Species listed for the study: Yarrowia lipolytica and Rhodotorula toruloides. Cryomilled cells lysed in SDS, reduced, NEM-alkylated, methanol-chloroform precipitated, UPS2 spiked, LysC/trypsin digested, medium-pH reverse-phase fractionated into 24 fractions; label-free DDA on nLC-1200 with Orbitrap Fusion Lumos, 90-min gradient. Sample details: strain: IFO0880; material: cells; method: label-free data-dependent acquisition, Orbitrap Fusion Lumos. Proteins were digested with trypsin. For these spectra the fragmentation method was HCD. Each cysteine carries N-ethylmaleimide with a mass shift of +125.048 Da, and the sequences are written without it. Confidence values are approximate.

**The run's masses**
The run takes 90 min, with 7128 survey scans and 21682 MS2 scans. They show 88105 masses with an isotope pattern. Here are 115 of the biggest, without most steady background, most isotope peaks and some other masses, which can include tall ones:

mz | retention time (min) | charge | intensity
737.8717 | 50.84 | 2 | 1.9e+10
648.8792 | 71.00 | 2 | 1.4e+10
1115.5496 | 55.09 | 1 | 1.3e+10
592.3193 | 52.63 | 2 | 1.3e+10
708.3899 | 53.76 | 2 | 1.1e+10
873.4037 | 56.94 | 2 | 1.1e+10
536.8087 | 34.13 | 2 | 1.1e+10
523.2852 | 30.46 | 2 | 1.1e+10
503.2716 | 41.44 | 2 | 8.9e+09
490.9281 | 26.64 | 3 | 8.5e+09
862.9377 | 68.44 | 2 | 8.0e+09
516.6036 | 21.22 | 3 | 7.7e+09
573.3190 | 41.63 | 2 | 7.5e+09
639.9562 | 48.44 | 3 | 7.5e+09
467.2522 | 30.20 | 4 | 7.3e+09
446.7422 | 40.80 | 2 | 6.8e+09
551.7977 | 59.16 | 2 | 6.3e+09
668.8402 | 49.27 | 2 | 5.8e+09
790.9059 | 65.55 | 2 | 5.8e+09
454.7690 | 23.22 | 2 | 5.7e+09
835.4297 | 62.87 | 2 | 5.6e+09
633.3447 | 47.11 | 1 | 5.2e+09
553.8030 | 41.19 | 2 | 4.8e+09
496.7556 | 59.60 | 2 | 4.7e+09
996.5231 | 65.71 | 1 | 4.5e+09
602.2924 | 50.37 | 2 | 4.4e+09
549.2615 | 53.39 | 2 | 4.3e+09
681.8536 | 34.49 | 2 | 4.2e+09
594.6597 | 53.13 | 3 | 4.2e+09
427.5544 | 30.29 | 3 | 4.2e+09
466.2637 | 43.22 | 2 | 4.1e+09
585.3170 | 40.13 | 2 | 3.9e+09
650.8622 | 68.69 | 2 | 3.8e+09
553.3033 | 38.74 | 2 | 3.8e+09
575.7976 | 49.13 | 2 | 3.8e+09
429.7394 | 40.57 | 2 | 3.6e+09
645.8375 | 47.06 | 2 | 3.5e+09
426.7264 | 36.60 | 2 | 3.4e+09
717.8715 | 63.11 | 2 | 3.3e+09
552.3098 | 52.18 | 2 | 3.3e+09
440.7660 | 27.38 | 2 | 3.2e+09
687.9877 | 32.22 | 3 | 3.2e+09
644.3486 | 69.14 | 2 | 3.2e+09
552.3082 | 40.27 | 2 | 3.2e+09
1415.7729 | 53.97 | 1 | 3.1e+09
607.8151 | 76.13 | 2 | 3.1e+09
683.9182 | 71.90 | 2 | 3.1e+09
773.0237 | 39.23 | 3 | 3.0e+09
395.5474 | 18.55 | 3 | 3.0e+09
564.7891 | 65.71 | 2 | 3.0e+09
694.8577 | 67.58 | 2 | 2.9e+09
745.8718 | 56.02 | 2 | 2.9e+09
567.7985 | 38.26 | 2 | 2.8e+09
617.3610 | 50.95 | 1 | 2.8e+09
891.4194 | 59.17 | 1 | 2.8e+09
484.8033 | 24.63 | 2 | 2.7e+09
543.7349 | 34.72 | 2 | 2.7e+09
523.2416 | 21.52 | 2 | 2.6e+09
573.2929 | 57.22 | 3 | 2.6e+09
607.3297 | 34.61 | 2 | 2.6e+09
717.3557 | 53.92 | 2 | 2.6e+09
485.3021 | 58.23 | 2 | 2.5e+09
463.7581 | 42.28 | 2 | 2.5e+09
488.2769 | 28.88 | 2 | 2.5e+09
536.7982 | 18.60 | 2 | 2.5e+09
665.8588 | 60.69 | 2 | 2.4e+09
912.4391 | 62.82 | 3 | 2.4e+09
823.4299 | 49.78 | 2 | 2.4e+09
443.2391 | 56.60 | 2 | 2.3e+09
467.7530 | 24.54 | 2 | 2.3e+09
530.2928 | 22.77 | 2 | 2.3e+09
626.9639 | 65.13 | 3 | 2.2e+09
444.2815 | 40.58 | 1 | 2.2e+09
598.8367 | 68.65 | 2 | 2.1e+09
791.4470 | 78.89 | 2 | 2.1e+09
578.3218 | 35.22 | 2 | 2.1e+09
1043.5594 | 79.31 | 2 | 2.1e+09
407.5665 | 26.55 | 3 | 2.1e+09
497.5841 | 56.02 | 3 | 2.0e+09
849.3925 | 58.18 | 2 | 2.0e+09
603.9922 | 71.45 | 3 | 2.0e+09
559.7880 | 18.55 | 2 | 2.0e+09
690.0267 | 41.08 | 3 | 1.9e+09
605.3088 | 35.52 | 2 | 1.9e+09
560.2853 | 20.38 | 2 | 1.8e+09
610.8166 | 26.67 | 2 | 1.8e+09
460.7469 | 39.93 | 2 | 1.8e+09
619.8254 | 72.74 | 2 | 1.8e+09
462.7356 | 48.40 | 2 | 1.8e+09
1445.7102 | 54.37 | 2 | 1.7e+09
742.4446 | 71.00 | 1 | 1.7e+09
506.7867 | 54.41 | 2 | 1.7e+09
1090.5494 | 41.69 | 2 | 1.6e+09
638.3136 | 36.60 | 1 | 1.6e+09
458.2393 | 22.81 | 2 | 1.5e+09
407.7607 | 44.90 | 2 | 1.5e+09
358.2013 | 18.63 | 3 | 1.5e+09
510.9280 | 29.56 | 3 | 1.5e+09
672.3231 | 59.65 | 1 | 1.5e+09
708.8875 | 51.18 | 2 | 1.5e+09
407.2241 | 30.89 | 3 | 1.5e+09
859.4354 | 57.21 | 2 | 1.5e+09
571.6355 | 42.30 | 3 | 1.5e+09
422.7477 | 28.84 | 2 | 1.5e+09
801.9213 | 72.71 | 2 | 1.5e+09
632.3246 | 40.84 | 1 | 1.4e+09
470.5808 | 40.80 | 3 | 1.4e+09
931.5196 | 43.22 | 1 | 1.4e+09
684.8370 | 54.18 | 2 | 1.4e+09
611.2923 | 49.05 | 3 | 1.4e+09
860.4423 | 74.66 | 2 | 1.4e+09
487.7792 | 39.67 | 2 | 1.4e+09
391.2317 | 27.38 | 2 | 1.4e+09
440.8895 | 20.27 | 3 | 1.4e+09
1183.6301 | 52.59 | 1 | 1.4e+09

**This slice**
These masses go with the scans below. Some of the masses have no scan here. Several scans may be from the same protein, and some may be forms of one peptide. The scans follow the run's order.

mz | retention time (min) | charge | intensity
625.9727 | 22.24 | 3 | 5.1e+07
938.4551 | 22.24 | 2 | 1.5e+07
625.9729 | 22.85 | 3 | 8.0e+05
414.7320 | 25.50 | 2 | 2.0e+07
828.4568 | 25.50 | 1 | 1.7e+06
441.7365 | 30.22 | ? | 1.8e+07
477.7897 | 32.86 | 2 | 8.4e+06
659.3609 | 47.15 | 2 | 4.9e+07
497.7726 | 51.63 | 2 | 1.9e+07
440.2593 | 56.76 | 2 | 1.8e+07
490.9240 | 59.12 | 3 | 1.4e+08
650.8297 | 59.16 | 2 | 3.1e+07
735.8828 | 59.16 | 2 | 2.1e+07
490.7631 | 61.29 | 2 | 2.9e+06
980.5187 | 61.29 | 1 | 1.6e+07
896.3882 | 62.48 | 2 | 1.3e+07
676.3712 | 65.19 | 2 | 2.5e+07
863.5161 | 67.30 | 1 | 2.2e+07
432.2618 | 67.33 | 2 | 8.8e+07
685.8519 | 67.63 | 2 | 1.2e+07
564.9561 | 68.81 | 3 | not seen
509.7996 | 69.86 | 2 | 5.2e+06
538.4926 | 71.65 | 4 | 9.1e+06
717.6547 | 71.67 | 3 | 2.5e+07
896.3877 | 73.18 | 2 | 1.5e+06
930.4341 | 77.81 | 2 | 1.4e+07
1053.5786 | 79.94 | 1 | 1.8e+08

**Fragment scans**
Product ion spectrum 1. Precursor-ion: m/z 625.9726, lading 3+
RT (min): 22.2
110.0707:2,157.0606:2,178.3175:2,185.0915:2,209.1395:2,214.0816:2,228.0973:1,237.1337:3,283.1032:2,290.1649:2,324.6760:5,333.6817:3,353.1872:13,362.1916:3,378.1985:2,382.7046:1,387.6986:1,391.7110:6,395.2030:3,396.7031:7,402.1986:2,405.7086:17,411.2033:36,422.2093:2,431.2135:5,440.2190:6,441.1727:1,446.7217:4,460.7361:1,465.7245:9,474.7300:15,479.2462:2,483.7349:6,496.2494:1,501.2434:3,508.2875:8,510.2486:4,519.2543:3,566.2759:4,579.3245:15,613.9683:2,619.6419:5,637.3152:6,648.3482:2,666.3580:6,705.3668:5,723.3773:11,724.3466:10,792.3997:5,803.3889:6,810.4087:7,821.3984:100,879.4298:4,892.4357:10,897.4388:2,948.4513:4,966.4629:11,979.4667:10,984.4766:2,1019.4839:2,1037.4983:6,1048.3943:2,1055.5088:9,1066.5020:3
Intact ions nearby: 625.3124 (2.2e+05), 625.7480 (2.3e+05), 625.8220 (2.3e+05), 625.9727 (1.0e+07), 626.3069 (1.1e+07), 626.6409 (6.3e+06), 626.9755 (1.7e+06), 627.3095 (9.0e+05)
Best candidate: HVSALASGSSSAPSASTSSGK
P(correct): 99%
Ions assigned: 821.3984 (y9), 411.2033 (y9^2), 405.7086 (b9^2), 579.3245 (b6), 353.1872 (b8-18^2), 966.4629 (b11-18), 723.3773 (b8), 724.3466 (y8), 892.4357 (y10), 979.4667 (y11), 1055.5088 (b12), 508.2875 (b5), 810.4087 (b9), 396.7031 (b9-18^2), 440.2190 (b10-18^2), 483.7349 (b11-18^2), 1037.4983 (b12-18), 637.3152 (y7), 803.3889 (y9-18), 666.3580 (b7), 324.6760 (b7-18^2), 705.3668 (b8-18), 792.3997 (b9-18), 879.4298 (b10-18), 566.2759 (y6), 446.7217 (y10^2), 1066.5020 (y12), 519.2543 (b12-18^2), 237.1337 (b2), 362.1916 (b8^2), 333.6817 (b7^2), 395.2030 (b4), 479.2462 (y5), 984.4766 (b11), 209.1395 (a2), 378.1985 (y4), 648.3482 (b7-18), 290.1649 (b6^2), 110.0707 (immonium H), 897.4388 (b10), 185.0915 (int(PS)), 402.1986 (y9-18^2)

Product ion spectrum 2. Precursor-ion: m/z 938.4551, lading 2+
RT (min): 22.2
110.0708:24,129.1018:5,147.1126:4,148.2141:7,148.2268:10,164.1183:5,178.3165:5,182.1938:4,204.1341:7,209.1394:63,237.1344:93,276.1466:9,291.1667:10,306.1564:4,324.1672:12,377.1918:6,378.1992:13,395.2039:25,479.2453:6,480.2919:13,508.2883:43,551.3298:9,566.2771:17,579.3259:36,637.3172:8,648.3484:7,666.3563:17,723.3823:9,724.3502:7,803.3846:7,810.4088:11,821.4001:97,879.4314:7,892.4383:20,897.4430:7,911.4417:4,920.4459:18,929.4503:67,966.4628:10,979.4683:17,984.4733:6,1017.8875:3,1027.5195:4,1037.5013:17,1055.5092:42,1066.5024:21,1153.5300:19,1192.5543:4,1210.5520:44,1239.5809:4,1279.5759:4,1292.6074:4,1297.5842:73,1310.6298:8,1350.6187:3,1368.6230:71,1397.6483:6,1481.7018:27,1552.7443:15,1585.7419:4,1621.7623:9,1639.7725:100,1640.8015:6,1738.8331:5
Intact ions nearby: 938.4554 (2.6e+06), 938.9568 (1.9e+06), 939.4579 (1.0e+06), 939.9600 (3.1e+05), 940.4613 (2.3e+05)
Same neutral mass as scan 1, in a different charge state and at about the same time. Recurring here: that scan's y5, y6, y7, y8, y9, y10, y11 and y12.
Best candidate: HVSALASGSSSAPSASTSSGK
P(correct): 99%
Ions assigned: 1639.7725 (y19), 821.4001 (y9), 237.1344 (b2), 1297.5842 (y15), 1368.6230 (y16), 929.4503 (precursor-18^2), 209.1394 (a2), 1210.5520 (y14), 508.2883 (b5), 1055.5092 (b12), 579.3259 (b6), 1481.7018 (y17), 395.2039 (b4), 110.0708 (immonium H), 1066.5024 (y12), 892.4383 (y10), 1153.5300 (y13), 1037.5013 (b12-18), 979.4683 (y11), 566.2771 (y6), 666.3563 (b7), 1552.7443 (y18), 480.2919 (a5), 378.1992 (y4), 324.1672 (b3), 810.4088 (b9), 291.1667 (y3), 966.4628 (b11-18), 1621.7623 (y19-18), 723.3823 (b8), 551.3298 (a6), 637.3172 (y7), 1310.6298 (b15), 204.1341 (y2), 897.4430 (b10), 803.3846 (y9-18), 648.3484 (b7-18), 879.4314 (b10-18), 724.3502 (y8), 479.2453 (y5), 377.1918 (b4-18), 984.4733 (b11), 1738.8331 (y20), 129.1018 (y1-18), 1027.5195 (a12), 1279.5759 (y15-18), 1585.7419 (b18), 306.1564 (b3-18), 1192.5543 (y14-18), 147.1126 (y1), 1350.6187 (y16-18)

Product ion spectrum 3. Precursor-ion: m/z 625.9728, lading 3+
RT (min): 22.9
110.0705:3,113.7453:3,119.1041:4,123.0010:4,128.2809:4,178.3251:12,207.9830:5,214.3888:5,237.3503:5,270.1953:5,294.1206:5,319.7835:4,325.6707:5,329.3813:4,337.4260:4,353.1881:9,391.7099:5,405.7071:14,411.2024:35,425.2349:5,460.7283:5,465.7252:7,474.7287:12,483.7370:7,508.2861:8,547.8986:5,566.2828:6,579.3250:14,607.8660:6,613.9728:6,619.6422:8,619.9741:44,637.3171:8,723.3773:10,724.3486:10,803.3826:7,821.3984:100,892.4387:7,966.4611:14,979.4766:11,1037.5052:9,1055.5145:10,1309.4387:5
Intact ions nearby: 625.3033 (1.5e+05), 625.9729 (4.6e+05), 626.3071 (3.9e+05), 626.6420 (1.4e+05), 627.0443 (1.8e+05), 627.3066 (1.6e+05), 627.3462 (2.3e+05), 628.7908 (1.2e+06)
The same precursor as scan 1. The peaks in common include that scan's b12, y6, y7, y8, y9, y9^2, y10 and y11.
Best candidate: HVSALASGSSSAPSASTSSGK
P(correct): 99%
Ions assigned: 821.3984 (y9), 619.9741 (precursor-18^3), 411.2024 (y9^2), 579.3250 (b6), 405.7071 (b9^2), 966.4611 (b11-18), 979.4766 (y11), 723.3773 (b8), 724.3486 (y8), 1055.5145 (b12), 1037.5052 (b12-18), 353.1881 (b8-18^2), 637.3171 (y7), 508.2861 (b5), 483.7370 (b11-18^2), 892.4387 (y10), 803.3826 (y9-18), 566.2828 (y6), 110.0705 (immonium H)

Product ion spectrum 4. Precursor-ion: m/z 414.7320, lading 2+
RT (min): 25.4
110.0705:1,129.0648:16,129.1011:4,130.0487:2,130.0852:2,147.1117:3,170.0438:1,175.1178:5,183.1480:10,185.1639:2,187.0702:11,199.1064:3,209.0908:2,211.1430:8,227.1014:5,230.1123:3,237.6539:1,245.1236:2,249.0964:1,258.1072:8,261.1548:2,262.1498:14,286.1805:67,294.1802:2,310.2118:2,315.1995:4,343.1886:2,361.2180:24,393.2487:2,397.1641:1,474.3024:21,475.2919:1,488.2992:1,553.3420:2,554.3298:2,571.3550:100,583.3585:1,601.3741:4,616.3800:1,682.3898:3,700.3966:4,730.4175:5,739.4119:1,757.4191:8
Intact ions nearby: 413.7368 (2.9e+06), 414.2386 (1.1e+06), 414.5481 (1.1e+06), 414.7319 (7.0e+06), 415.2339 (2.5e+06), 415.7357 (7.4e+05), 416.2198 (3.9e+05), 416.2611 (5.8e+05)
Best candidate: AGEPLVSR
P(correct): 99%
Ions assigned: 571.3550 (y5), 286.1805 (y5^2), 361.2180 (y3), 474.3024 (y4), 129.0648 (b2), 262.1498 (y2), 187.0702 (int(GE)), 183.1480 (int(PL-28)), 757.4191 (y7), 211.1430 (int(PL)), 258.1072 (b3), 227.1014 (int(EP)), 175.1178 (y1), 700.3966 (y6), 682.3898 (y6-18), 230.1123 (a3), 199.1064 (int(EP-28)), 554.3298 (y5-17), 209.0908 (int(EP-18)), 310.2118 (int(PLV)), 553.3420 (y5-18), 245.1236 (y2-17), 739.4119 (y7-18), 237.6539 (y4^2)

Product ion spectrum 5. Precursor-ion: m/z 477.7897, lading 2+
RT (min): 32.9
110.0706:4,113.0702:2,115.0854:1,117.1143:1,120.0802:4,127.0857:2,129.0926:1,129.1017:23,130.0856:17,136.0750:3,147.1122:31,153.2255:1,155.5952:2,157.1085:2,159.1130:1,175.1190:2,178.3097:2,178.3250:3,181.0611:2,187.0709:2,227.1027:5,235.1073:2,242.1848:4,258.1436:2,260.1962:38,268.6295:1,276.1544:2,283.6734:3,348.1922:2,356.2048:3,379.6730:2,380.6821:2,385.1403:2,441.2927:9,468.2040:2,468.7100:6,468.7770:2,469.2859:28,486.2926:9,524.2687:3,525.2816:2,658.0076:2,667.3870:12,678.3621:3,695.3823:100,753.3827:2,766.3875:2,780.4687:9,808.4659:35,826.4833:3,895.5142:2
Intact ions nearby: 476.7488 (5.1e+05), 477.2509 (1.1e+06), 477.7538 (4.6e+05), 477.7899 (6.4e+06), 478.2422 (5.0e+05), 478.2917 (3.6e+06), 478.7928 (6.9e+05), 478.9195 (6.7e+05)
Best candidate: RAQLPELK
P(correct): 98%
Ions assigned: 695.3823 (b6), 260.1962 (y2), 808.4659 (b7), 147.1122 (y1), 469.2859 (b4), 129.1017 (y1-18), 130.0856 (y1-17), 667.3870 (a6), 780.4687 (a7), 486.2926 (y4), 441.2927 (a4), 227.1027 (int(PE)), 242.1848 (y2-18), 283.6734 (b5^2), 356.2048 (b3), 678.3621 (b6-17), 348.1922 (b6^2)

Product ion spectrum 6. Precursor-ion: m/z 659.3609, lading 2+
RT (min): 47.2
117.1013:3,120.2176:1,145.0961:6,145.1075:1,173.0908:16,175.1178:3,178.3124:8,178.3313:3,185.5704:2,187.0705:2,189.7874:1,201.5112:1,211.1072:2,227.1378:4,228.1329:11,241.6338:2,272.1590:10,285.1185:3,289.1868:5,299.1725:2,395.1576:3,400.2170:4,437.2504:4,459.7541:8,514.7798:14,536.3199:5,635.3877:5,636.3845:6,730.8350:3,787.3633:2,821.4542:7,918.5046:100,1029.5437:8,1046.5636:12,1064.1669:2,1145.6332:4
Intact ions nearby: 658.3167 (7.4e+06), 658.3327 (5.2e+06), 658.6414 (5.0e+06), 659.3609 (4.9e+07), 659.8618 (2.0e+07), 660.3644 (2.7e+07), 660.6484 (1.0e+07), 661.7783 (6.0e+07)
Best candidate: TAVQPGEVVYVR
P(correct): 99%
Ions assigned: 918.5046 (y8), 173.0908 (b2), 514.7798 (y9-18^2), 1046.5636 (y9), 228.1329 (int(VQ)), 272.1590 (b3), 459.7541 (y8^2), 1029.5437 (y9-17), 821.4542 (y7), 145.0961 (a2), 635.3877 (y5), 536.3199 (y4), 1145.6332 (y10), 437.2504 (y3), 400.2170 (b4), 175.1178 (y1), 299.1725 (int(AVQ)), 187.0705 (int(GE))

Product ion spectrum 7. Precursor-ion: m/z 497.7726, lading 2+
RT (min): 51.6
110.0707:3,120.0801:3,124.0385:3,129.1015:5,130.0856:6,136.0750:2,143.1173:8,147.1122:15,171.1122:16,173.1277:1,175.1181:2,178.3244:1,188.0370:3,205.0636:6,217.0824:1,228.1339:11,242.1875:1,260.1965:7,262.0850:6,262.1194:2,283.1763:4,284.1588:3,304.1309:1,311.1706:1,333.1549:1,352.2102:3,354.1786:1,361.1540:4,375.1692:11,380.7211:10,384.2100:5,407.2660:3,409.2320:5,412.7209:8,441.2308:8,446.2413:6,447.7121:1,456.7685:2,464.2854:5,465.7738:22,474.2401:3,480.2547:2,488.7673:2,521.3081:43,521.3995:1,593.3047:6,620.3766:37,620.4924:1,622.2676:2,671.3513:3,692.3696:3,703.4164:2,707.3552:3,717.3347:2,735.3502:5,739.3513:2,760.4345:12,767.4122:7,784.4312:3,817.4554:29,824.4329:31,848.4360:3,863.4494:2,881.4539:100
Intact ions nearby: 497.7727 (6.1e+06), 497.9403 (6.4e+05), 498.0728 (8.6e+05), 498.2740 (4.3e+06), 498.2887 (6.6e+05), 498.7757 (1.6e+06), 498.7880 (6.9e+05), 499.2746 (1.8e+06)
Best candidate: LGGM(+15.99)VGGFLK
P(correct): 99%
Ions assigned: 881.4539 (y9), 521.3081 (y5), 620.3766 (y6), 824.4329 (y8), 817.4554 (y9-64), 465.7738 (precursor-64^2), 171.1122 (b2), 147.1122 (y1), 760.4345 (y8-64), 375.1692 (b4), 228.1339 (b3), 380.7211 (y8-64^2), 412.7209 (y8^2), 143.1173 (a2), 441.2308 (y9^2), 767.4122 (y7), 260.1965 (y2), 446.2413 (a5), 205.0636 (int(GM(+15.99))), 262.0850 (int(GGM(+15.99))), 130.0856 (y1-17), 384.2100 (y7^2), 735.3502 (b8), 409.2320 (y9-64^2), 129.1015 (y1-18), 464.2854 (y4), 361.1540 (int(GGM(+15.99)V)), 474.2401 (b5), 352.2102 (y7-64^2), 671.3513 (b8-64), 407.2660 (y3), 120.0801 (immonium F), 784.4312 (b9-64), 848.4360 (b9), 707.3552 (a8), 262.1194 (int(GGF)), 703.4164 (y7-64), 488.7673 (precursor-18^2), 717.3347 (b8-18), 242.1875 (y2-18), 311.1706 (b4-64), 304.1309 (int(GM(+15.99)V))

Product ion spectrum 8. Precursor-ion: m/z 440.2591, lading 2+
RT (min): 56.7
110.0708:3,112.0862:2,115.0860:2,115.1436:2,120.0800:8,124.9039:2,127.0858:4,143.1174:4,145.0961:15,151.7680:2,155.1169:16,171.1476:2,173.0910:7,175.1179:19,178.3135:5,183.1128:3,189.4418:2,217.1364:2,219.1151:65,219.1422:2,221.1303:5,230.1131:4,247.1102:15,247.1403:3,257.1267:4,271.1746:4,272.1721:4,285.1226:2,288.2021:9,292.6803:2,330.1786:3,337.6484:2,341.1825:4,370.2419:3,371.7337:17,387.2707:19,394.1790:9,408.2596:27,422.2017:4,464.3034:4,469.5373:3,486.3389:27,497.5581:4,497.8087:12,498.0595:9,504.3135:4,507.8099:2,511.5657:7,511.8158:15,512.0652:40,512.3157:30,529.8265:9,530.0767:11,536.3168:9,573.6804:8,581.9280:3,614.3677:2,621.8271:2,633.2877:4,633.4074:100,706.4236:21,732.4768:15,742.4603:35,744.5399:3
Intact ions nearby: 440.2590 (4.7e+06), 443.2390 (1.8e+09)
Best candidate: M(+15.99)VFVVLR
P(correct): 99%
Ions assigned: 633.4074 (y5), 219.1151 (a2), 486.3389 (y4), 408.2596 (precursor-64^2), 175.1179 (y1), 387.2707 (y3), 247.1102 (b2), 732.4768 (y6), 394.1790 (b3), 288.2021 (y2), 120.0800 (immonium F), 271.1746 (y2-17), 330.1786 (b3-64), 370.2419 (y3-17), 183.1128 (b2-64), 112.0862 (immonium R-17)

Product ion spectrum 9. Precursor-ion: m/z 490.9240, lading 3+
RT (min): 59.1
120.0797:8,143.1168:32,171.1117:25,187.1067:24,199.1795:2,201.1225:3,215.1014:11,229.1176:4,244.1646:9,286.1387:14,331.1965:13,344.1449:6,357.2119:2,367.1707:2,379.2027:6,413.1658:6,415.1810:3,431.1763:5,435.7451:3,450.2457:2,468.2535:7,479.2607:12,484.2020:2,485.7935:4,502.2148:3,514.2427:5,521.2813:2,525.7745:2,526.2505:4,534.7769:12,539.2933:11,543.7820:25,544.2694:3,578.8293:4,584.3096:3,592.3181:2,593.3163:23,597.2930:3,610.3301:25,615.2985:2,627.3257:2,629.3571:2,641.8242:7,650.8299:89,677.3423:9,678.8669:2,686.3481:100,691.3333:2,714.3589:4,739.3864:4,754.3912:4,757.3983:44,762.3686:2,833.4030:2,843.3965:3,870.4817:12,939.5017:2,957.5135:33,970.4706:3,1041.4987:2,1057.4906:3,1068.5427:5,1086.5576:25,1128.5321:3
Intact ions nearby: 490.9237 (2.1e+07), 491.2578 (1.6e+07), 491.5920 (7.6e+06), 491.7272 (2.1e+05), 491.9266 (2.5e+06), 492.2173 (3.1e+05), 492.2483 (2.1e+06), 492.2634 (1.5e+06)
Best candidate: VADVESLFAAHSPK
P(correct): 99%
Ions assigned: 686.3481 (y13^2), 650.8299 (y12^2), 757.3983 (y7), 957.5135 (y9), 143.1168 (a2), 1086.5576 (y10), 171.1117 (b2), 543.7820 (y10^2), 610.3301 (y6), 187.1067 (int(DV-28)), 593.3163 (y11^2), 286.1387 (b3), 331.1965 (y3), 534.7769 (y10-18^2), 870.4817 (y8), 479.2607 (y9^2), 539.2933 (y5), 215.1014 (int(DV)), 244.1646 (y2), 677.3423 (y13-18^2), 120.0797 (immonium F), 641.8242 (y12-18^2), 468.2535 (y4), 379.2027 (y7^2), 344.1449 (int(DVE)), 1068.5427 (y10-18), 431.1763 (int(DVES)), 229.1176 (int(VE)), 714.3589 (b7), 739.3864 (y7-18), 435.7451 (y8^2), 584.3096 (y11-18^2), 201.1225 (int(SL)), 415.1810 (int(ADVE)), 367.1707 (int(AAHS)), 450.2457 (y4-18), 939.5017 (y9-18), 592.3181 (y6-18), 521.2813 (y5-18)

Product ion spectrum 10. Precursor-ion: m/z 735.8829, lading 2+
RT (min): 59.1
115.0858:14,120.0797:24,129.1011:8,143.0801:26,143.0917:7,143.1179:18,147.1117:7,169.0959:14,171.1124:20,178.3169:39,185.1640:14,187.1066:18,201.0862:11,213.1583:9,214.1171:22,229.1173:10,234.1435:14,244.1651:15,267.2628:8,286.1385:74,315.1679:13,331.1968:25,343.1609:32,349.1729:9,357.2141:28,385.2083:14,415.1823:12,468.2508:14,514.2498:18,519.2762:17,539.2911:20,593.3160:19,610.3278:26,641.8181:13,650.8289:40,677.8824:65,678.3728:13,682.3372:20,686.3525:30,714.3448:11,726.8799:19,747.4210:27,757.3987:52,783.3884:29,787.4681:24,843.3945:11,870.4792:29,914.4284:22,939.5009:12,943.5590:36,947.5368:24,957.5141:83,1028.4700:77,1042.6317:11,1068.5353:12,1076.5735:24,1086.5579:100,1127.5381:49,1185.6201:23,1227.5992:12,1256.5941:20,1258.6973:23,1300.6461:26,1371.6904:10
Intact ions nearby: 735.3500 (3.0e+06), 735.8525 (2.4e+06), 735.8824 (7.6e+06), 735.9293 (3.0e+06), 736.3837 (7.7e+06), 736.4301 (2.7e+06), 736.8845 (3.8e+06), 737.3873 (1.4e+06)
The same neutral mass as scan 9, in a different charge state and at about the same time. Recurring here: scan 9's y6, y7, y8, y9, y10, y11^2, y12^2 and y13^2.
Best candidate: VADVESLFAAHSPK
P(correct): 99%
Ions assigned: 1086.5579 (y10), 957.5141 (y9), 286.1385 (b3), 757.3987 (y7), 650.8289 (y12^2), 686.3525 (y13^2), 870.4792 (y8), 357.2141 (a4), 1300.6461 (y12), 610.3278 (y6), 143.0801 (int(AA)), 331.1968 (y3), 120.0797 (immonium F), 1185.6201 (y11), 539.2911 (y5), 171.1124 (b2), 593.3160 (y11^2), 726.8799 (precursor-18^2), 514.2498 (b5), 143.1179 (a2), 244.1651 (y2), 115.0858 (int(AA-28)), 468.2508 (y4), 385.2083 (b4), 641.8181 (y12-18^2), 415.1823 (int(ADVE)), 1068.5353 (y10-18), 939.5009 (y9-18), 1227.5992 (b12), 229.1173 (int(VE)), 1371.6904 (y13), 129.1011 (y1-18), 147.1117 (y1)

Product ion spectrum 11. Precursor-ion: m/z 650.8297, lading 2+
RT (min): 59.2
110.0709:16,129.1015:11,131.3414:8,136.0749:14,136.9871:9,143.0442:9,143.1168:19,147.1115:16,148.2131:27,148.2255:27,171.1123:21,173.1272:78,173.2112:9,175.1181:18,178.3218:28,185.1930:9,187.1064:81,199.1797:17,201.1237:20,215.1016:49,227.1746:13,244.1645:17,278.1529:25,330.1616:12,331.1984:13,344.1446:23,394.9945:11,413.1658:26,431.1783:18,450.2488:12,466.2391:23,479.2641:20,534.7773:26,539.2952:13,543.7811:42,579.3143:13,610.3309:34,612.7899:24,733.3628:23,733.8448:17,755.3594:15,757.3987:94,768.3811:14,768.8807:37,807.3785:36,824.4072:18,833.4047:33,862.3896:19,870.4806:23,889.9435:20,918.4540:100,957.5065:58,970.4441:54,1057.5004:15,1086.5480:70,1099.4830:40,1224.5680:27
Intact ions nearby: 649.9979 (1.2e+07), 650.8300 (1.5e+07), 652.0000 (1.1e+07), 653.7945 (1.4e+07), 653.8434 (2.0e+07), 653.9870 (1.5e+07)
Relative to scan 9, the neutral mass is about 170.11 Da lighter. The peaks in common include that scan's y5, y6, y7, y8, y9, y9^2, y10 and y10^2.
Best candidate: DVESLFAAHSPK
P(correct): 99%
Ions assigned: 757.3987 (y7), 187.1064 (a2), 173.1272 (int(SL-28)), 1086.5480 (y10), 957.5065 (y9), 970.4441 (b9), 215.1016 (b2), 543.7811 (y10^2), 610.3309 (y6), 833.4047 (b8), 534.7773 (y10-18^2), 413.1658 (b4-18), 344.1446 (b3), 870.4806 (y8), 201.1237 (int(SL)), 479.2641 (y9^2), 431.1783 (b4), 244.1645 (y2), 147.1115 (y1), 110.0709 (immonium H), 1057.5004 (b10), 331.1984 (y3), 539.2952 (y5), 450.2488 (y4-18), 129.1015 (y1-18)

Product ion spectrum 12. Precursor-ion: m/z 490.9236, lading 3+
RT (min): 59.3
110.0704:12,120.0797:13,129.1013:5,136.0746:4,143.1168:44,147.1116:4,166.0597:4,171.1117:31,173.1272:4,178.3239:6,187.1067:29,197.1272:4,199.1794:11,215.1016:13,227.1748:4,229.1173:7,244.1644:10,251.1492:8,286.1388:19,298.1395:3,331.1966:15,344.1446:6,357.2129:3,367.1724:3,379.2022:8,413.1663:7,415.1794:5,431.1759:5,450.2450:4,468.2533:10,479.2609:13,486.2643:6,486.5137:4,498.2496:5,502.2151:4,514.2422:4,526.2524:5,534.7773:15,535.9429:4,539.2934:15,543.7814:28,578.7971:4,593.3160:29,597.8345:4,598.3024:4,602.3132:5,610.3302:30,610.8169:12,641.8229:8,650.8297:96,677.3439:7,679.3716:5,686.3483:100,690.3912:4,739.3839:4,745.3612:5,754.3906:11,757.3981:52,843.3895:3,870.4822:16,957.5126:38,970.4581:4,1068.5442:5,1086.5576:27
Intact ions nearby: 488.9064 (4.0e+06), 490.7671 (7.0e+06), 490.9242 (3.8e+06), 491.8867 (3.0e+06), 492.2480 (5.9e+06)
Same precursor as scan 9 and at about the same time. Recurring here: scan 9's y8, y9, y9^2, y10, y10^2, y11^2, y12^2 and y13^2.
Best candidate: VADVESLFAAHSPK
P(correct): 99%
Ions assigned: 686.3483 (y13^2), 650.8297 (y12^2), 757.3981 (y7), 143.1168 (a2), 957.5126 (y9), 171.1117 (b2), 610.3302 (y6), 593.3160 (y11^2), 187.1067 (int(DV-28)), 543.7814 (y10^2), 1086.5576 (y10), 286.1388 (b3), 870.4822 (y8), 539.2934 (y5), 331.1966 (y3), 534.7773 (y10-18^2), 479.2609 (y9^2), 215.1016 (int(DV)), 120.0797 (immonium F), 110.0704 (immonium H), 244.1644 (y2), 468.2533 (y4), 379.2022 (y7^2), 641.8229 (y12-18^2), 229.1173 (int(VE)), 677.3439 (y13-18^2), 344.1446 (int(DVE)), 415.1794 (int(ADVE)), 1068.5442 (y10-18), 431.1759 (int(DVES)), 129.1013 (y1-18), 739.3839 (y7-18), 147.1116 (y1), 450.2450 (y4-18), 367.1724 (int(AAHS))

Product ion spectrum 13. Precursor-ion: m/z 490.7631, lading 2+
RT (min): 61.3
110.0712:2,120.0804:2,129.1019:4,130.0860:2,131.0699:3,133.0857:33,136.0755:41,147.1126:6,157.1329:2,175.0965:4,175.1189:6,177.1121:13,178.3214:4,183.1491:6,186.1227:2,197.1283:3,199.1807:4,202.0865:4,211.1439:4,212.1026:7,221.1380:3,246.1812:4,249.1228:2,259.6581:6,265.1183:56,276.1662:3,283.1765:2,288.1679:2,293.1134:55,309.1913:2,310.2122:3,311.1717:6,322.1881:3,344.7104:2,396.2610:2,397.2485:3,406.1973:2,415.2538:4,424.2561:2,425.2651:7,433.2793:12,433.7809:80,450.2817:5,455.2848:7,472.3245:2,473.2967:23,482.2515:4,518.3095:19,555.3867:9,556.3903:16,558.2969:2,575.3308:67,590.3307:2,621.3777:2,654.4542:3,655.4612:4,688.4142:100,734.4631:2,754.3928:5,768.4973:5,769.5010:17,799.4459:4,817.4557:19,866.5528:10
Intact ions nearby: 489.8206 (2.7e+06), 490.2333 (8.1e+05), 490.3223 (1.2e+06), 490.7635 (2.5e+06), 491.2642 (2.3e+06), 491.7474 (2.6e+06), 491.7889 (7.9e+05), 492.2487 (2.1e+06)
Best candidate: YEIGPVFR
P(correct): 99%
Ions assigned: 688.4142 (y6), 575.3308 (y5), 265.1183 (a2), 293.1134 (b2), 136.0755 (immonium Y), 817.4557 (y7), 518.3095 (y4), 175.1189 (y1), 259.6581 (y4^2), 799.4459 (y7-18), 482.2515 (precursor-17^2), 197.1283 (int(PV)), 322.1881 (y2), 120.0804 (immonium F), 406.1973 (b3), 344.7104 (y6^2), 288.1679 (y5^2)

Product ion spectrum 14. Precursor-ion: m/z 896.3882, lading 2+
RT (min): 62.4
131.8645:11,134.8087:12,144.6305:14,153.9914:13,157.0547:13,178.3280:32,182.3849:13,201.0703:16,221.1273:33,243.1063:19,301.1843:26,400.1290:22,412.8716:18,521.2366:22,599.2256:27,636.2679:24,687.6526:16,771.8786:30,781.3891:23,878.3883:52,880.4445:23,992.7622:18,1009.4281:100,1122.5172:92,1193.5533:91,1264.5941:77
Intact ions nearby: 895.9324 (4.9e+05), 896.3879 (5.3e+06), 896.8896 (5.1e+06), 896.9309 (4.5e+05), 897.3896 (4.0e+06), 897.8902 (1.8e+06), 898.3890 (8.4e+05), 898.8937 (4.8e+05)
Best candidate: CGNQAAIMEIDENMK
P(correct): 99%
Ions assigned: 1009.4281 (y8), 1122.5172 (y9), 1193.5533 (y10), 1264.5941 (y11), 878.3883 (y7), 599.2256 (b5), 636.2679 (y5), 400.1290 (b3), 521.2366 (y4), 201.0703 (a1)

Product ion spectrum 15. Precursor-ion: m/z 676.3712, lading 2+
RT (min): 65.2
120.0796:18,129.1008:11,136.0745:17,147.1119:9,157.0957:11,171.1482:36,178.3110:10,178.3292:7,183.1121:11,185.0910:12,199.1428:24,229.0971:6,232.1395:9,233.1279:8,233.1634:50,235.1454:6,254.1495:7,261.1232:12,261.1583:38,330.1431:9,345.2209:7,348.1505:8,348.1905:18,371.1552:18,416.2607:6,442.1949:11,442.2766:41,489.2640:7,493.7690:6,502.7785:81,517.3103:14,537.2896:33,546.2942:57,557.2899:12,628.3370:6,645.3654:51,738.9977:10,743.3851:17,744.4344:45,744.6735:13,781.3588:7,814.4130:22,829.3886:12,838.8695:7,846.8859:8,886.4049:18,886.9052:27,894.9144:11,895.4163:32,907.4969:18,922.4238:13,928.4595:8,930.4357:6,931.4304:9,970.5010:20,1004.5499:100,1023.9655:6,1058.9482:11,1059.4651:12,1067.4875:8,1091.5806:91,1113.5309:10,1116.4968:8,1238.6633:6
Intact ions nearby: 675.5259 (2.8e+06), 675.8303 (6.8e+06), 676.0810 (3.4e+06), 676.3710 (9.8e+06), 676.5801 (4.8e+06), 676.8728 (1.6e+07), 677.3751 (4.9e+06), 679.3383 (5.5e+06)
Best candidate: LFSPYVQTALGR
P(correct): 99%
Ions assigned: 1004.5499 (y9), 1091.5806 (y10), 502.7785 (y9^2), 546.2942 (y10^2), 645.3654 (y6), 233.1634 (a2), 744.4344 (y7), 261.1583 (b2), 537.2896 (y10-18^2), 907.4969 (y8), 348.1905 (b3), 120.0796 (immonium F), 136.0745 (immonium Y), 517.3103 (y5), 185.0910 (int(SP)), 261.1232 (int(PY)), 157.0957 (int(SP-28)), 232.1395 (y2), 233.1279 (int(PY-28)), 345.2209 (y3), 493.7690 (y9-18^2), 416.2607 (y4), 628.3370 (y6-17)
Probable second peptide in the scan: IAEHTNYVQGVAWDPLGR, 3+, precursor 676.01. Ions: 442.2766 (y4), 743.3851 (y6), 814.4130 (y7), 970.5010 (y9), 1113.5309 (b10)

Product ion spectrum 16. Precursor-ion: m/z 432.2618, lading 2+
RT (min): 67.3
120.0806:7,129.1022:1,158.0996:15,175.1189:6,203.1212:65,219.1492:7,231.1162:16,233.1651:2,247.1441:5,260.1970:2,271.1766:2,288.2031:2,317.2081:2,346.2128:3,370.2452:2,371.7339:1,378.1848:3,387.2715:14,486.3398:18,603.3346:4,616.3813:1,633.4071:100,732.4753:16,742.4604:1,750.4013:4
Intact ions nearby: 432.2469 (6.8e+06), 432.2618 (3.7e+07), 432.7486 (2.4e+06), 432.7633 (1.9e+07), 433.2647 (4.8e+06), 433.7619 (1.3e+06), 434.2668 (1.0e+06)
Relative to scan 8, this peptide measures about 15.99 Da lighter. Recurring here: scan 8's y1, y2, y3, y4, y5 and y6. Shifted by that mass: scan 8's b2 to 231.1162, b3 to 378.1848.
Best candidate: MVFVVLR
P(correct): 99%
Ions assigned: 633.4071 (y5), 203.1212 (a2), 486.3398 (y4), 231.1162 (b2), 732.4753 (y6), 387.2715 (y3), 219.1492 (int(VF-28)), 120.0806 (immonium F), 175.1189 (y1), 247.1441 (int(VF)), 378.1848 (b3), 346.2128 (int(VFV)), 288.2031 (y2), 271.1766 (y2-17), 370.2452 (y3-17), 317.2081 (y5^2), 616.3813 (y5-17)

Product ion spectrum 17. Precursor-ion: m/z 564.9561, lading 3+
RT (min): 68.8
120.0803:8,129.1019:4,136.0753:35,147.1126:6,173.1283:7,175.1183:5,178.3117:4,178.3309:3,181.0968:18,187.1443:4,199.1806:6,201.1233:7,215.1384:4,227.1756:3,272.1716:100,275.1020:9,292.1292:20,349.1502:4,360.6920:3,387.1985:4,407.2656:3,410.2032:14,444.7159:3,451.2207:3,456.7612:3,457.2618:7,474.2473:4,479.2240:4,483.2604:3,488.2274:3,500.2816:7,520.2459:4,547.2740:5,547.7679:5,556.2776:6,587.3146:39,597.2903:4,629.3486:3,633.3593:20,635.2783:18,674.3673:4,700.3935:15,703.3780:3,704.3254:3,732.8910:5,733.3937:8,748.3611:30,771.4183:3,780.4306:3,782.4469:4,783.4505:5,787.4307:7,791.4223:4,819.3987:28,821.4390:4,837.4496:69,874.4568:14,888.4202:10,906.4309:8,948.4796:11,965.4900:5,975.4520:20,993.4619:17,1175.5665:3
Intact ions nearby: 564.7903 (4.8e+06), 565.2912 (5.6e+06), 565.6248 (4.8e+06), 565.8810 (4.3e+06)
Best candidate: TRFDDLASSLSLDPR
P(correct): 99%
Ions assigned: 272.1716 (y2), 587.3146 (y5), 748.3611 (b6), 819.3987 (b7), 975.4520 (b9-18), 635.2783 (b5), 993.4619 (b9), 700.3935 (y6), 874.4568 (y8), 410.2032 (b7^2), 888.4202 (b8-18), 120.0803 (immonium F), 906.4309 (b8), 173.1283 (int(SL-28)), 201.1233 (int(SL)), 500.2816 (y4), 787.4307 (y7), 175.1183 (y1), 387.1985 (y3), 520.2459 (b4), 597.2903 (b11^2), 444.7159 (b8-18^2), 488.2274 (b9-18^2), 1175.5665 (b11-18), 483.2604 (y4-17)

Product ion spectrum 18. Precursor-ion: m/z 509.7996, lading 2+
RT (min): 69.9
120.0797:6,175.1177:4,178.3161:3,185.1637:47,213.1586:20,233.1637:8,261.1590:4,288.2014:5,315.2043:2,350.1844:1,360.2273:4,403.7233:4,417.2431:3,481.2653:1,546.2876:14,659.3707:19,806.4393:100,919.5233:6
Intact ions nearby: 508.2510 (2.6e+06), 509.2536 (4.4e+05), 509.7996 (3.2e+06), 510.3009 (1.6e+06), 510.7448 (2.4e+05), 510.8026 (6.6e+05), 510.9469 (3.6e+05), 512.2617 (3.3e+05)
Best candidate: VIFLEEIR
P(correct): 99%
Ions assigned: 806.4393 (y6), 185.1637 (a2), 213.1586 (b2), 659.3707 (y5), 546.2876 (y4), 233.1637 (int(IF-28)), 120.0797 (immonium F), 919.5233 (y7), 288.2014 (y2), 403.7233 (y6^2), 360.2273 (b3), 261.1590 (int(IF)), 175.1177 (y1), 417.2431 (y3)

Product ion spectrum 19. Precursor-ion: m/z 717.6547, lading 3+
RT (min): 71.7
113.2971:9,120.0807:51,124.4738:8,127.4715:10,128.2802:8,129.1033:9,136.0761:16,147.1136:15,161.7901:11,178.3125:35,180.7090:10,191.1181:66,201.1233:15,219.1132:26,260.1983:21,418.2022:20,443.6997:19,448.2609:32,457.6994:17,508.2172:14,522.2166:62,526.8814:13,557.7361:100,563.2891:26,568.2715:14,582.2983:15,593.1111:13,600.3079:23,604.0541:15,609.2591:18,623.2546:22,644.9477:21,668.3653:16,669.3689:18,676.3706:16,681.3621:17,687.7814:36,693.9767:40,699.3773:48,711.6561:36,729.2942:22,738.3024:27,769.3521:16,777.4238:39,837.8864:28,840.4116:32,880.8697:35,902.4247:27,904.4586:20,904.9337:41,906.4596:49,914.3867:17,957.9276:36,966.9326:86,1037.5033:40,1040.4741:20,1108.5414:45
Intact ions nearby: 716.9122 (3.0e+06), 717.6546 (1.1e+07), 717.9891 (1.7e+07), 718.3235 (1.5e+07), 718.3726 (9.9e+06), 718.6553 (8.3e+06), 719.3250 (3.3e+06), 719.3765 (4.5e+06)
Best candidate: AFEEHYHEAMETIDGMLK
P(correct): 99%
Ions assigned: 557.7361 (b9^2), 966.9326 (y16^2), 191.1181 (a2), 522.2166 (b8^2), 120.0807 (immonium F), 906.4596 (y8), 1108.5414 (y10), 1037.5033 (y9), 693.9767 (y17^3), 777.4238 (y7), 957.9276 (y16-18^2), 687.7814 (b11^2), 711.6561 (precursor-18^3), 880.8697 (b15^2), 448.2609 (y4), 837.8864 (y14^2), 902.4247 (y15^2), 738.3024 (b12^2), 219.1132 (b2), 563.2891 (y5), 729.2942 (b12-18^2), 623.2546 (b10^2), 260.1983 (y2), 1040.4741 (y17^2), 457.6994 (b7^2), 914.3867 (b7), 676.3706 (y6), 769.3521 (y13^2), 136.0761 (immonium Y), 147.1136 (y1), 129.1033 (y1-18)

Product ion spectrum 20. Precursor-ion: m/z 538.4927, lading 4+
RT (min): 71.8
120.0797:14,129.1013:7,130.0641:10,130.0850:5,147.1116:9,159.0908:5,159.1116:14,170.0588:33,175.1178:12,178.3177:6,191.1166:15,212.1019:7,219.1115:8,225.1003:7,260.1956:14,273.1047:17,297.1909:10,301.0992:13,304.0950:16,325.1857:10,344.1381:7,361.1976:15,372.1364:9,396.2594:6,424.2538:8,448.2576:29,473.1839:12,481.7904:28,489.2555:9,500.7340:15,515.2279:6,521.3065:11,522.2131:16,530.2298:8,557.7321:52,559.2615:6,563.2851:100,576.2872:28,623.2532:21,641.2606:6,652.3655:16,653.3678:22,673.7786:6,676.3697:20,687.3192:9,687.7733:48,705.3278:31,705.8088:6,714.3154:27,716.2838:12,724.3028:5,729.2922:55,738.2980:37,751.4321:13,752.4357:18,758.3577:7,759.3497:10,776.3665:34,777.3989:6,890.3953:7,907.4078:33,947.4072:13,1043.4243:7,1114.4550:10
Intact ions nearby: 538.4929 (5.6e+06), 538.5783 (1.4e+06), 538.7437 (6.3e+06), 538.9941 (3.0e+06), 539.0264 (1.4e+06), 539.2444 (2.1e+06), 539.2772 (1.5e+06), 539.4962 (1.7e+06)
The same neutral mass as scan 19, in a different charge state and at about the same time. Recurring here: that scan's b10^2, b11^2, b12^2, y1, y2, y4, y5 and y6.
Best candidate: AFEEHYHEAMETIDGMLK
P(correct): 99%
Ions assigned: 563.2851 (y5), 729.2922 (b12-18^2), 557.7321 (b9^2), 687.7733 (b11^2), 738.2980 (b12^2), 448.2576 (y4), 623.2532 (b10^2), 676.3697 (y6), 522.2131 (b8^2), 304.0950 (int(DGM)), 191.1166 (a2), 120.0797 (immonium F), 260.1956 (y2), 1114.4550 (b9), 147.1116 (y1), 530.2298 (b13^3), 219.1115 (b2), 129.1013 (y1-18), 1043.4243 (b8), 130.0850 (y1-17)

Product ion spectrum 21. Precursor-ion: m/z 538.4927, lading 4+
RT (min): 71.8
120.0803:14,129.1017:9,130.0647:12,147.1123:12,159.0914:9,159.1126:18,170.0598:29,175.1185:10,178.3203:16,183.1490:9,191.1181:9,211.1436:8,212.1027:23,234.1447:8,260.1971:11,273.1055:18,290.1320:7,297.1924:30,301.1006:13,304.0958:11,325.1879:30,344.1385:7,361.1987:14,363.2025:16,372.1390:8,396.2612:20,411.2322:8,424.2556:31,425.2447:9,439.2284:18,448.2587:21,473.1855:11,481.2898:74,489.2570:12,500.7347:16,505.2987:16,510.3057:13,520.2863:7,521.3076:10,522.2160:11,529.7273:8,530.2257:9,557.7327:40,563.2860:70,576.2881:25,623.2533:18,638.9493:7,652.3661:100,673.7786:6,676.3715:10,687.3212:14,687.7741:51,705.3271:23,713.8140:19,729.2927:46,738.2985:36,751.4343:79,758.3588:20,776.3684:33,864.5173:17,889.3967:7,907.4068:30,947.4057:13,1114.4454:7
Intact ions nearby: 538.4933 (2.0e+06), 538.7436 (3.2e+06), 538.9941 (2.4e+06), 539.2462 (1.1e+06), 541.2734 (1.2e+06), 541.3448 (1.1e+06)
Same precursor as scan 20 and at about the same time. The peaks in common include scan 20's b11^2, b12^2, b13^3, y1, y2, y4, y5 and y6.
Best candidate: AFEEHYHEAMETIDGMLK
P(correct): 99%
Ions assigned: 563.2860 (y5), 687.7741 (b11^2), 729.2927 (b12-18^2), 557.7327 (b9^2), 738.2985 (b12^2), 448.2587 (y4), 623.2533 (b10^2), 120.0803 (immonium F), 147.1123 (y1), 522.2160 (b8^2), 260.1971 (y2), 304.0958 (int(DGM)), 676.3715 (y6), 191.1181 (a2), 129.1017 (y1-18), 530.2257 (b13^3)

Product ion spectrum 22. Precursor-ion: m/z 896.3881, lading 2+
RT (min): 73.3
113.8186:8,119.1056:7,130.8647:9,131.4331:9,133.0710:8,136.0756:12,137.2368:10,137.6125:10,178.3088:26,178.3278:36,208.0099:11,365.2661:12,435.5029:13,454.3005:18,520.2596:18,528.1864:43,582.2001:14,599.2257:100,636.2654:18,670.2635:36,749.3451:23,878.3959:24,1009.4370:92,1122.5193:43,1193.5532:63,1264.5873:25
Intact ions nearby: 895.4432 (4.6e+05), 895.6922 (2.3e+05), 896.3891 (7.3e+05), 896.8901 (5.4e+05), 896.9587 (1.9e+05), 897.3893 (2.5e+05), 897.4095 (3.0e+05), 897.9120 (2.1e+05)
The same precursor as scan 14, but 11 min later. The peaks in common include that scan's b5, y5, y7, y8, y9, y10 and y11.
Best candidate: CGNQAAIMEIDENMK
P(correct): 99%
Ions assigned: 599.2257 (b5), 1009.4370 (y8), 1193.5532 (y10), 528.1864 (b4), 1122.5193 (y9), 670.2635 (b6), 1264.5873 (y11), 878.3959 (y7), 749.3451 (y6), 636.2654 (y5), 582.2001 (b5-17)

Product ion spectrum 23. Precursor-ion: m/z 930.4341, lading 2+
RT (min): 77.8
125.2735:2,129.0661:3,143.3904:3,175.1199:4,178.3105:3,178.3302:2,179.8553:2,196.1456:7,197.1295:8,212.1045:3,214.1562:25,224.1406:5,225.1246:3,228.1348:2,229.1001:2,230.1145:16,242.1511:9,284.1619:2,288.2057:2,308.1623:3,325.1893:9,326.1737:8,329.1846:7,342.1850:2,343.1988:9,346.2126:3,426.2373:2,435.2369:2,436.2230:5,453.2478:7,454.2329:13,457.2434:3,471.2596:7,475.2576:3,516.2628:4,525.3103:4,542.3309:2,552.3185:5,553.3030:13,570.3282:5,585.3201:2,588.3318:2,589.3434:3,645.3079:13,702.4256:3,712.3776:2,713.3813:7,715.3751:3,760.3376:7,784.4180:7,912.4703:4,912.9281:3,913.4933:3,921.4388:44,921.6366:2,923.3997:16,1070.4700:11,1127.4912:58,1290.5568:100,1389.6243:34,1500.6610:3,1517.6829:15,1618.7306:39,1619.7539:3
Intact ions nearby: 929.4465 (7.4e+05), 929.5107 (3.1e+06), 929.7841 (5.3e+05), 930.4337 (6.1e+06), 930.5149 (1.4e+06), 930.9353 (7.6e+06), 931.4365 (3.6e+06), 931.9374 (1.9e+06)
Best candidate: QITQVYGFYDECLR
P(correct): 99%
Ions assigned: 1290.5568 (y9), 1127.4912 (y8), 921.4388 (precursor-18^2), 1618.7306 (y12), 1389.6243 (y10), 214.1562 (a2), 923.3997 (y6), 230.1145 (int(TQ)), 1517.6829 (y11), 553.3030 (b5-17), 645.3079 (y4), 454.2329 (b4-17), 1070.4700 (y7), 242.1511 (b2), 343.1988 (b3), 325.1893 (b3-18), 326.1737 (b3-17), 329.1846 (int(TQV)), 471.2596 (b4), 760.3376 (y5), 453.2478 (b4-18), 552.3185 (b5-18), 570.3282 (b5), 224.1406 (b2-18), 516.2628 (y3), 175.1199 (y1), 212.1045 (int(TQ-18)), 1500.6610 (y11-17), 225.1246 (b2-17), 288.2057 (y2), 228.1348 (int(QV)), 542.3309 (a5)

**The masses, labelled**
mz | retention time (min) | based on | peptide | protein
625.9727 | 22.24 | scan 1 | HVSALASGSSSAPSASTSSGK | FGENESH: predicted gene_9.27 protein (A0A0K3CK73)
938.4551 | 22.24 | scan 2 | HVSALASGSSSAPSASTSSGK | FGENESH: predicted gene_9.27 protein (A0A0K3CK73)
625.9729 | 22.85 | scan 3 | HVSALASGSSSAPSASTSSGK | FGENESH: predicted gene_9.27 protein (A0A0K3CK73)
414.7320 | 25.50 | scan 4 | AGEPLVSR | Serine/threonine-protein phosphatase (A0A061AM61)
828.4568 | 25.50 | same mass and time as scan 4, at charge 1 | AGEPLVSR | Serine/threonine-protein phosphatase (A0A061AM61)
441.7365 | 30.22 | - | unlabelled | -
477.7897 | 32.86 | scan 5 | RAQLPELK | BY PROTMAP: gi|472584991|gb|EMS22566.1| acyl-CoA thioesteraes 11 [Rhodosporidium toruloides NP11] gi|647400872|emb|CDR46707.1| RHTO0S13e00452g1_1 [Rhodosporidium toruloides] (A0A0K3C8A7)
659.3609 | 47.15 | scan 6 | TAVQPGEVVYVR | BY PROTMAP: gi|472584991|gb|EMS22566.1| acyl-CoA thioesteraes 11 [Rhodosporidium toruloides NP11] gi|647400872|emb|CDR46707.1| RHTO0S13e00452g1_1 [Rhodosporidium toruloides] (A0A0K3C8A7)
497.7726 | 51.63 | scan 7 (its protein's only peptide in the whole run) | LGGM(+15.99)VGGFLK | BY PROTMAP: gi|472583343|gb|EMS20986.1| Glutathione S-transferase [Rhodosporidium toruloides NP11] gi|647401746|emb|CDR48101.1| RHTO0S16e01266g1_1 [Rhodosporidium toruloides] (A0A0K3CDI5) (rests on one peptide)
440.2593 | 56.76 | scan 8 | M(+15.99)VFVVLR | Aspartate--tRNA ligase, cytoplasmic (A0A2T0AB94)
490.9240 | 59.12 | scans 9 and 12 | VADVESLFAAHSPK | FGENESH: predicted gene_9.27 protein (A0A0K3CK73)
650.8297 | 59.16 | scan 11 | DVESLFAAHSPK | FGENESH: predicted gene_9.27 protein (A0A0K3CK73)
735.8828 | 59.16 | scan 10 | VADVESLFAAHSPK | FGENESH: predicted gene_9.27 protein (A0A0K3CK73)
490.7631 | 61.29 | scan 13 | YEIGPVFR | Aspartate--tRNA ligase, cytoplasmic (A0A2T0AB94)
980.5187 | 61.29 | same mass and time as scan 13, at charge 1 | YEIGPVFR | Aspartate--tRNA ligase, cytoplasmic (A0A2T0AB94)
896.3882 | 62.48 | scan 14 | CGNQAAIMEIDENMK | Serine/threonine-protein phosphatase (A0A061AM61)
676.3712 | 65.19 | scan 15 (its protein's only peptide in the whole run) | LFSPYVQTALGR | histidine kinase (A0A0K3C9L4) (rests on one peptide)
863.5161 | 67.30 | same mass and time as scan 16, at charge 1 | MVFVVLR | Aspartate--tRNA ligase, cytoplasmic (A0A2T0AB94)
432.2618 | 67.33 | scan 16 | MVFVVLR | Aspartate--tRNA ligase, cytoplasmic (A0A2T0AB94)
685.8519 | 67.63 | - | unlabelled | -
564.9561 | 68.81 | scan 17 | TRFDDLASSLSLDPR | FGENESH: predicted gene_9.27 protein (A0A0K3CK73)
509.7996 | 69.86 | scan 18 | VIFLEEIR | BY PROTMAP: gi|472584991|gb|EMS22566.1| acyl-CoA thioesteraes 11 [Rhodosporidium toruloides NP11] gi|647400872|emb|CDR46707.1| RHTO0S13e00452g1_1 [Rhodosporidium toruloides] (A0A0K3C8A7)
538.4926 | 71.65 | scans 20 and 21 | AFEEHYHEAMETIDGMLK | Aspartate--tRNA ligase, cytoplasmic (A0A2T0AB94)
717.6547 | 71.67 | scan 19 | AFEEHYHEAMETIDGMLK | Aspartate--tRNA ligase, cytoplasmic (A0A2T0AB94)
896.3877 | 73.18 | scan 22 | CGNQAAIMEIDENMK | Serine/threonine-protein phosphatase (A0A061AM61)
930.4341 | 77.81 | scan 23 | QITQVYGFYDECLR | Serine/threonine-protein phosphatase (A0A061AM61)
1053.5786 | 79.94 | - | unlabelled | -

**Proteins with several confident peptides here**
- Scans 1, 2, 3, 9, 10, 11, 12 and 17: 4 peptides of FGENESH: predicted gene_9.27 protein (FGENESH: predicted gene_9.27, A0A0K3CK73). These scans cover residues 506-526, 589-603 and 630-643 of its 789 residues.
- Scans 4, 14, 22 and 23: 3 peptides of Serine/threonine-protein phosphatase (FGENESH: predicted gene_1.603, A0A061AM61). These scans cover residues 119-132, 266-280 and 292-299 of its 306 residues.
- Scans 5, 6 and 18: 3 peptides of BY PROTMAP: gi|472584991|gb|EMS22566.1| acyl-CoA thioesteraes 11 [Rhodosporidium toruloides NP11] gi|647400872|emb|CDR46707.1| RHTO0S13e00452g1_1 [Rhodosporidium toruloides] (FGENESH: predicted gene_3.261, A0A0K3C8A7). These scans cover residues 143-150, 227-234 and 453-464 of its 555 residues.
- Scans 8, 13, 16, 19, 20 and 21: 3 peptides of Aspartate--tRNA ligase, cytoplasmic (AAT19DRAFT_14258, A0A2T0AB94). These scans cover residues 205-211, 394-401 and 422-439 of its 636 residues.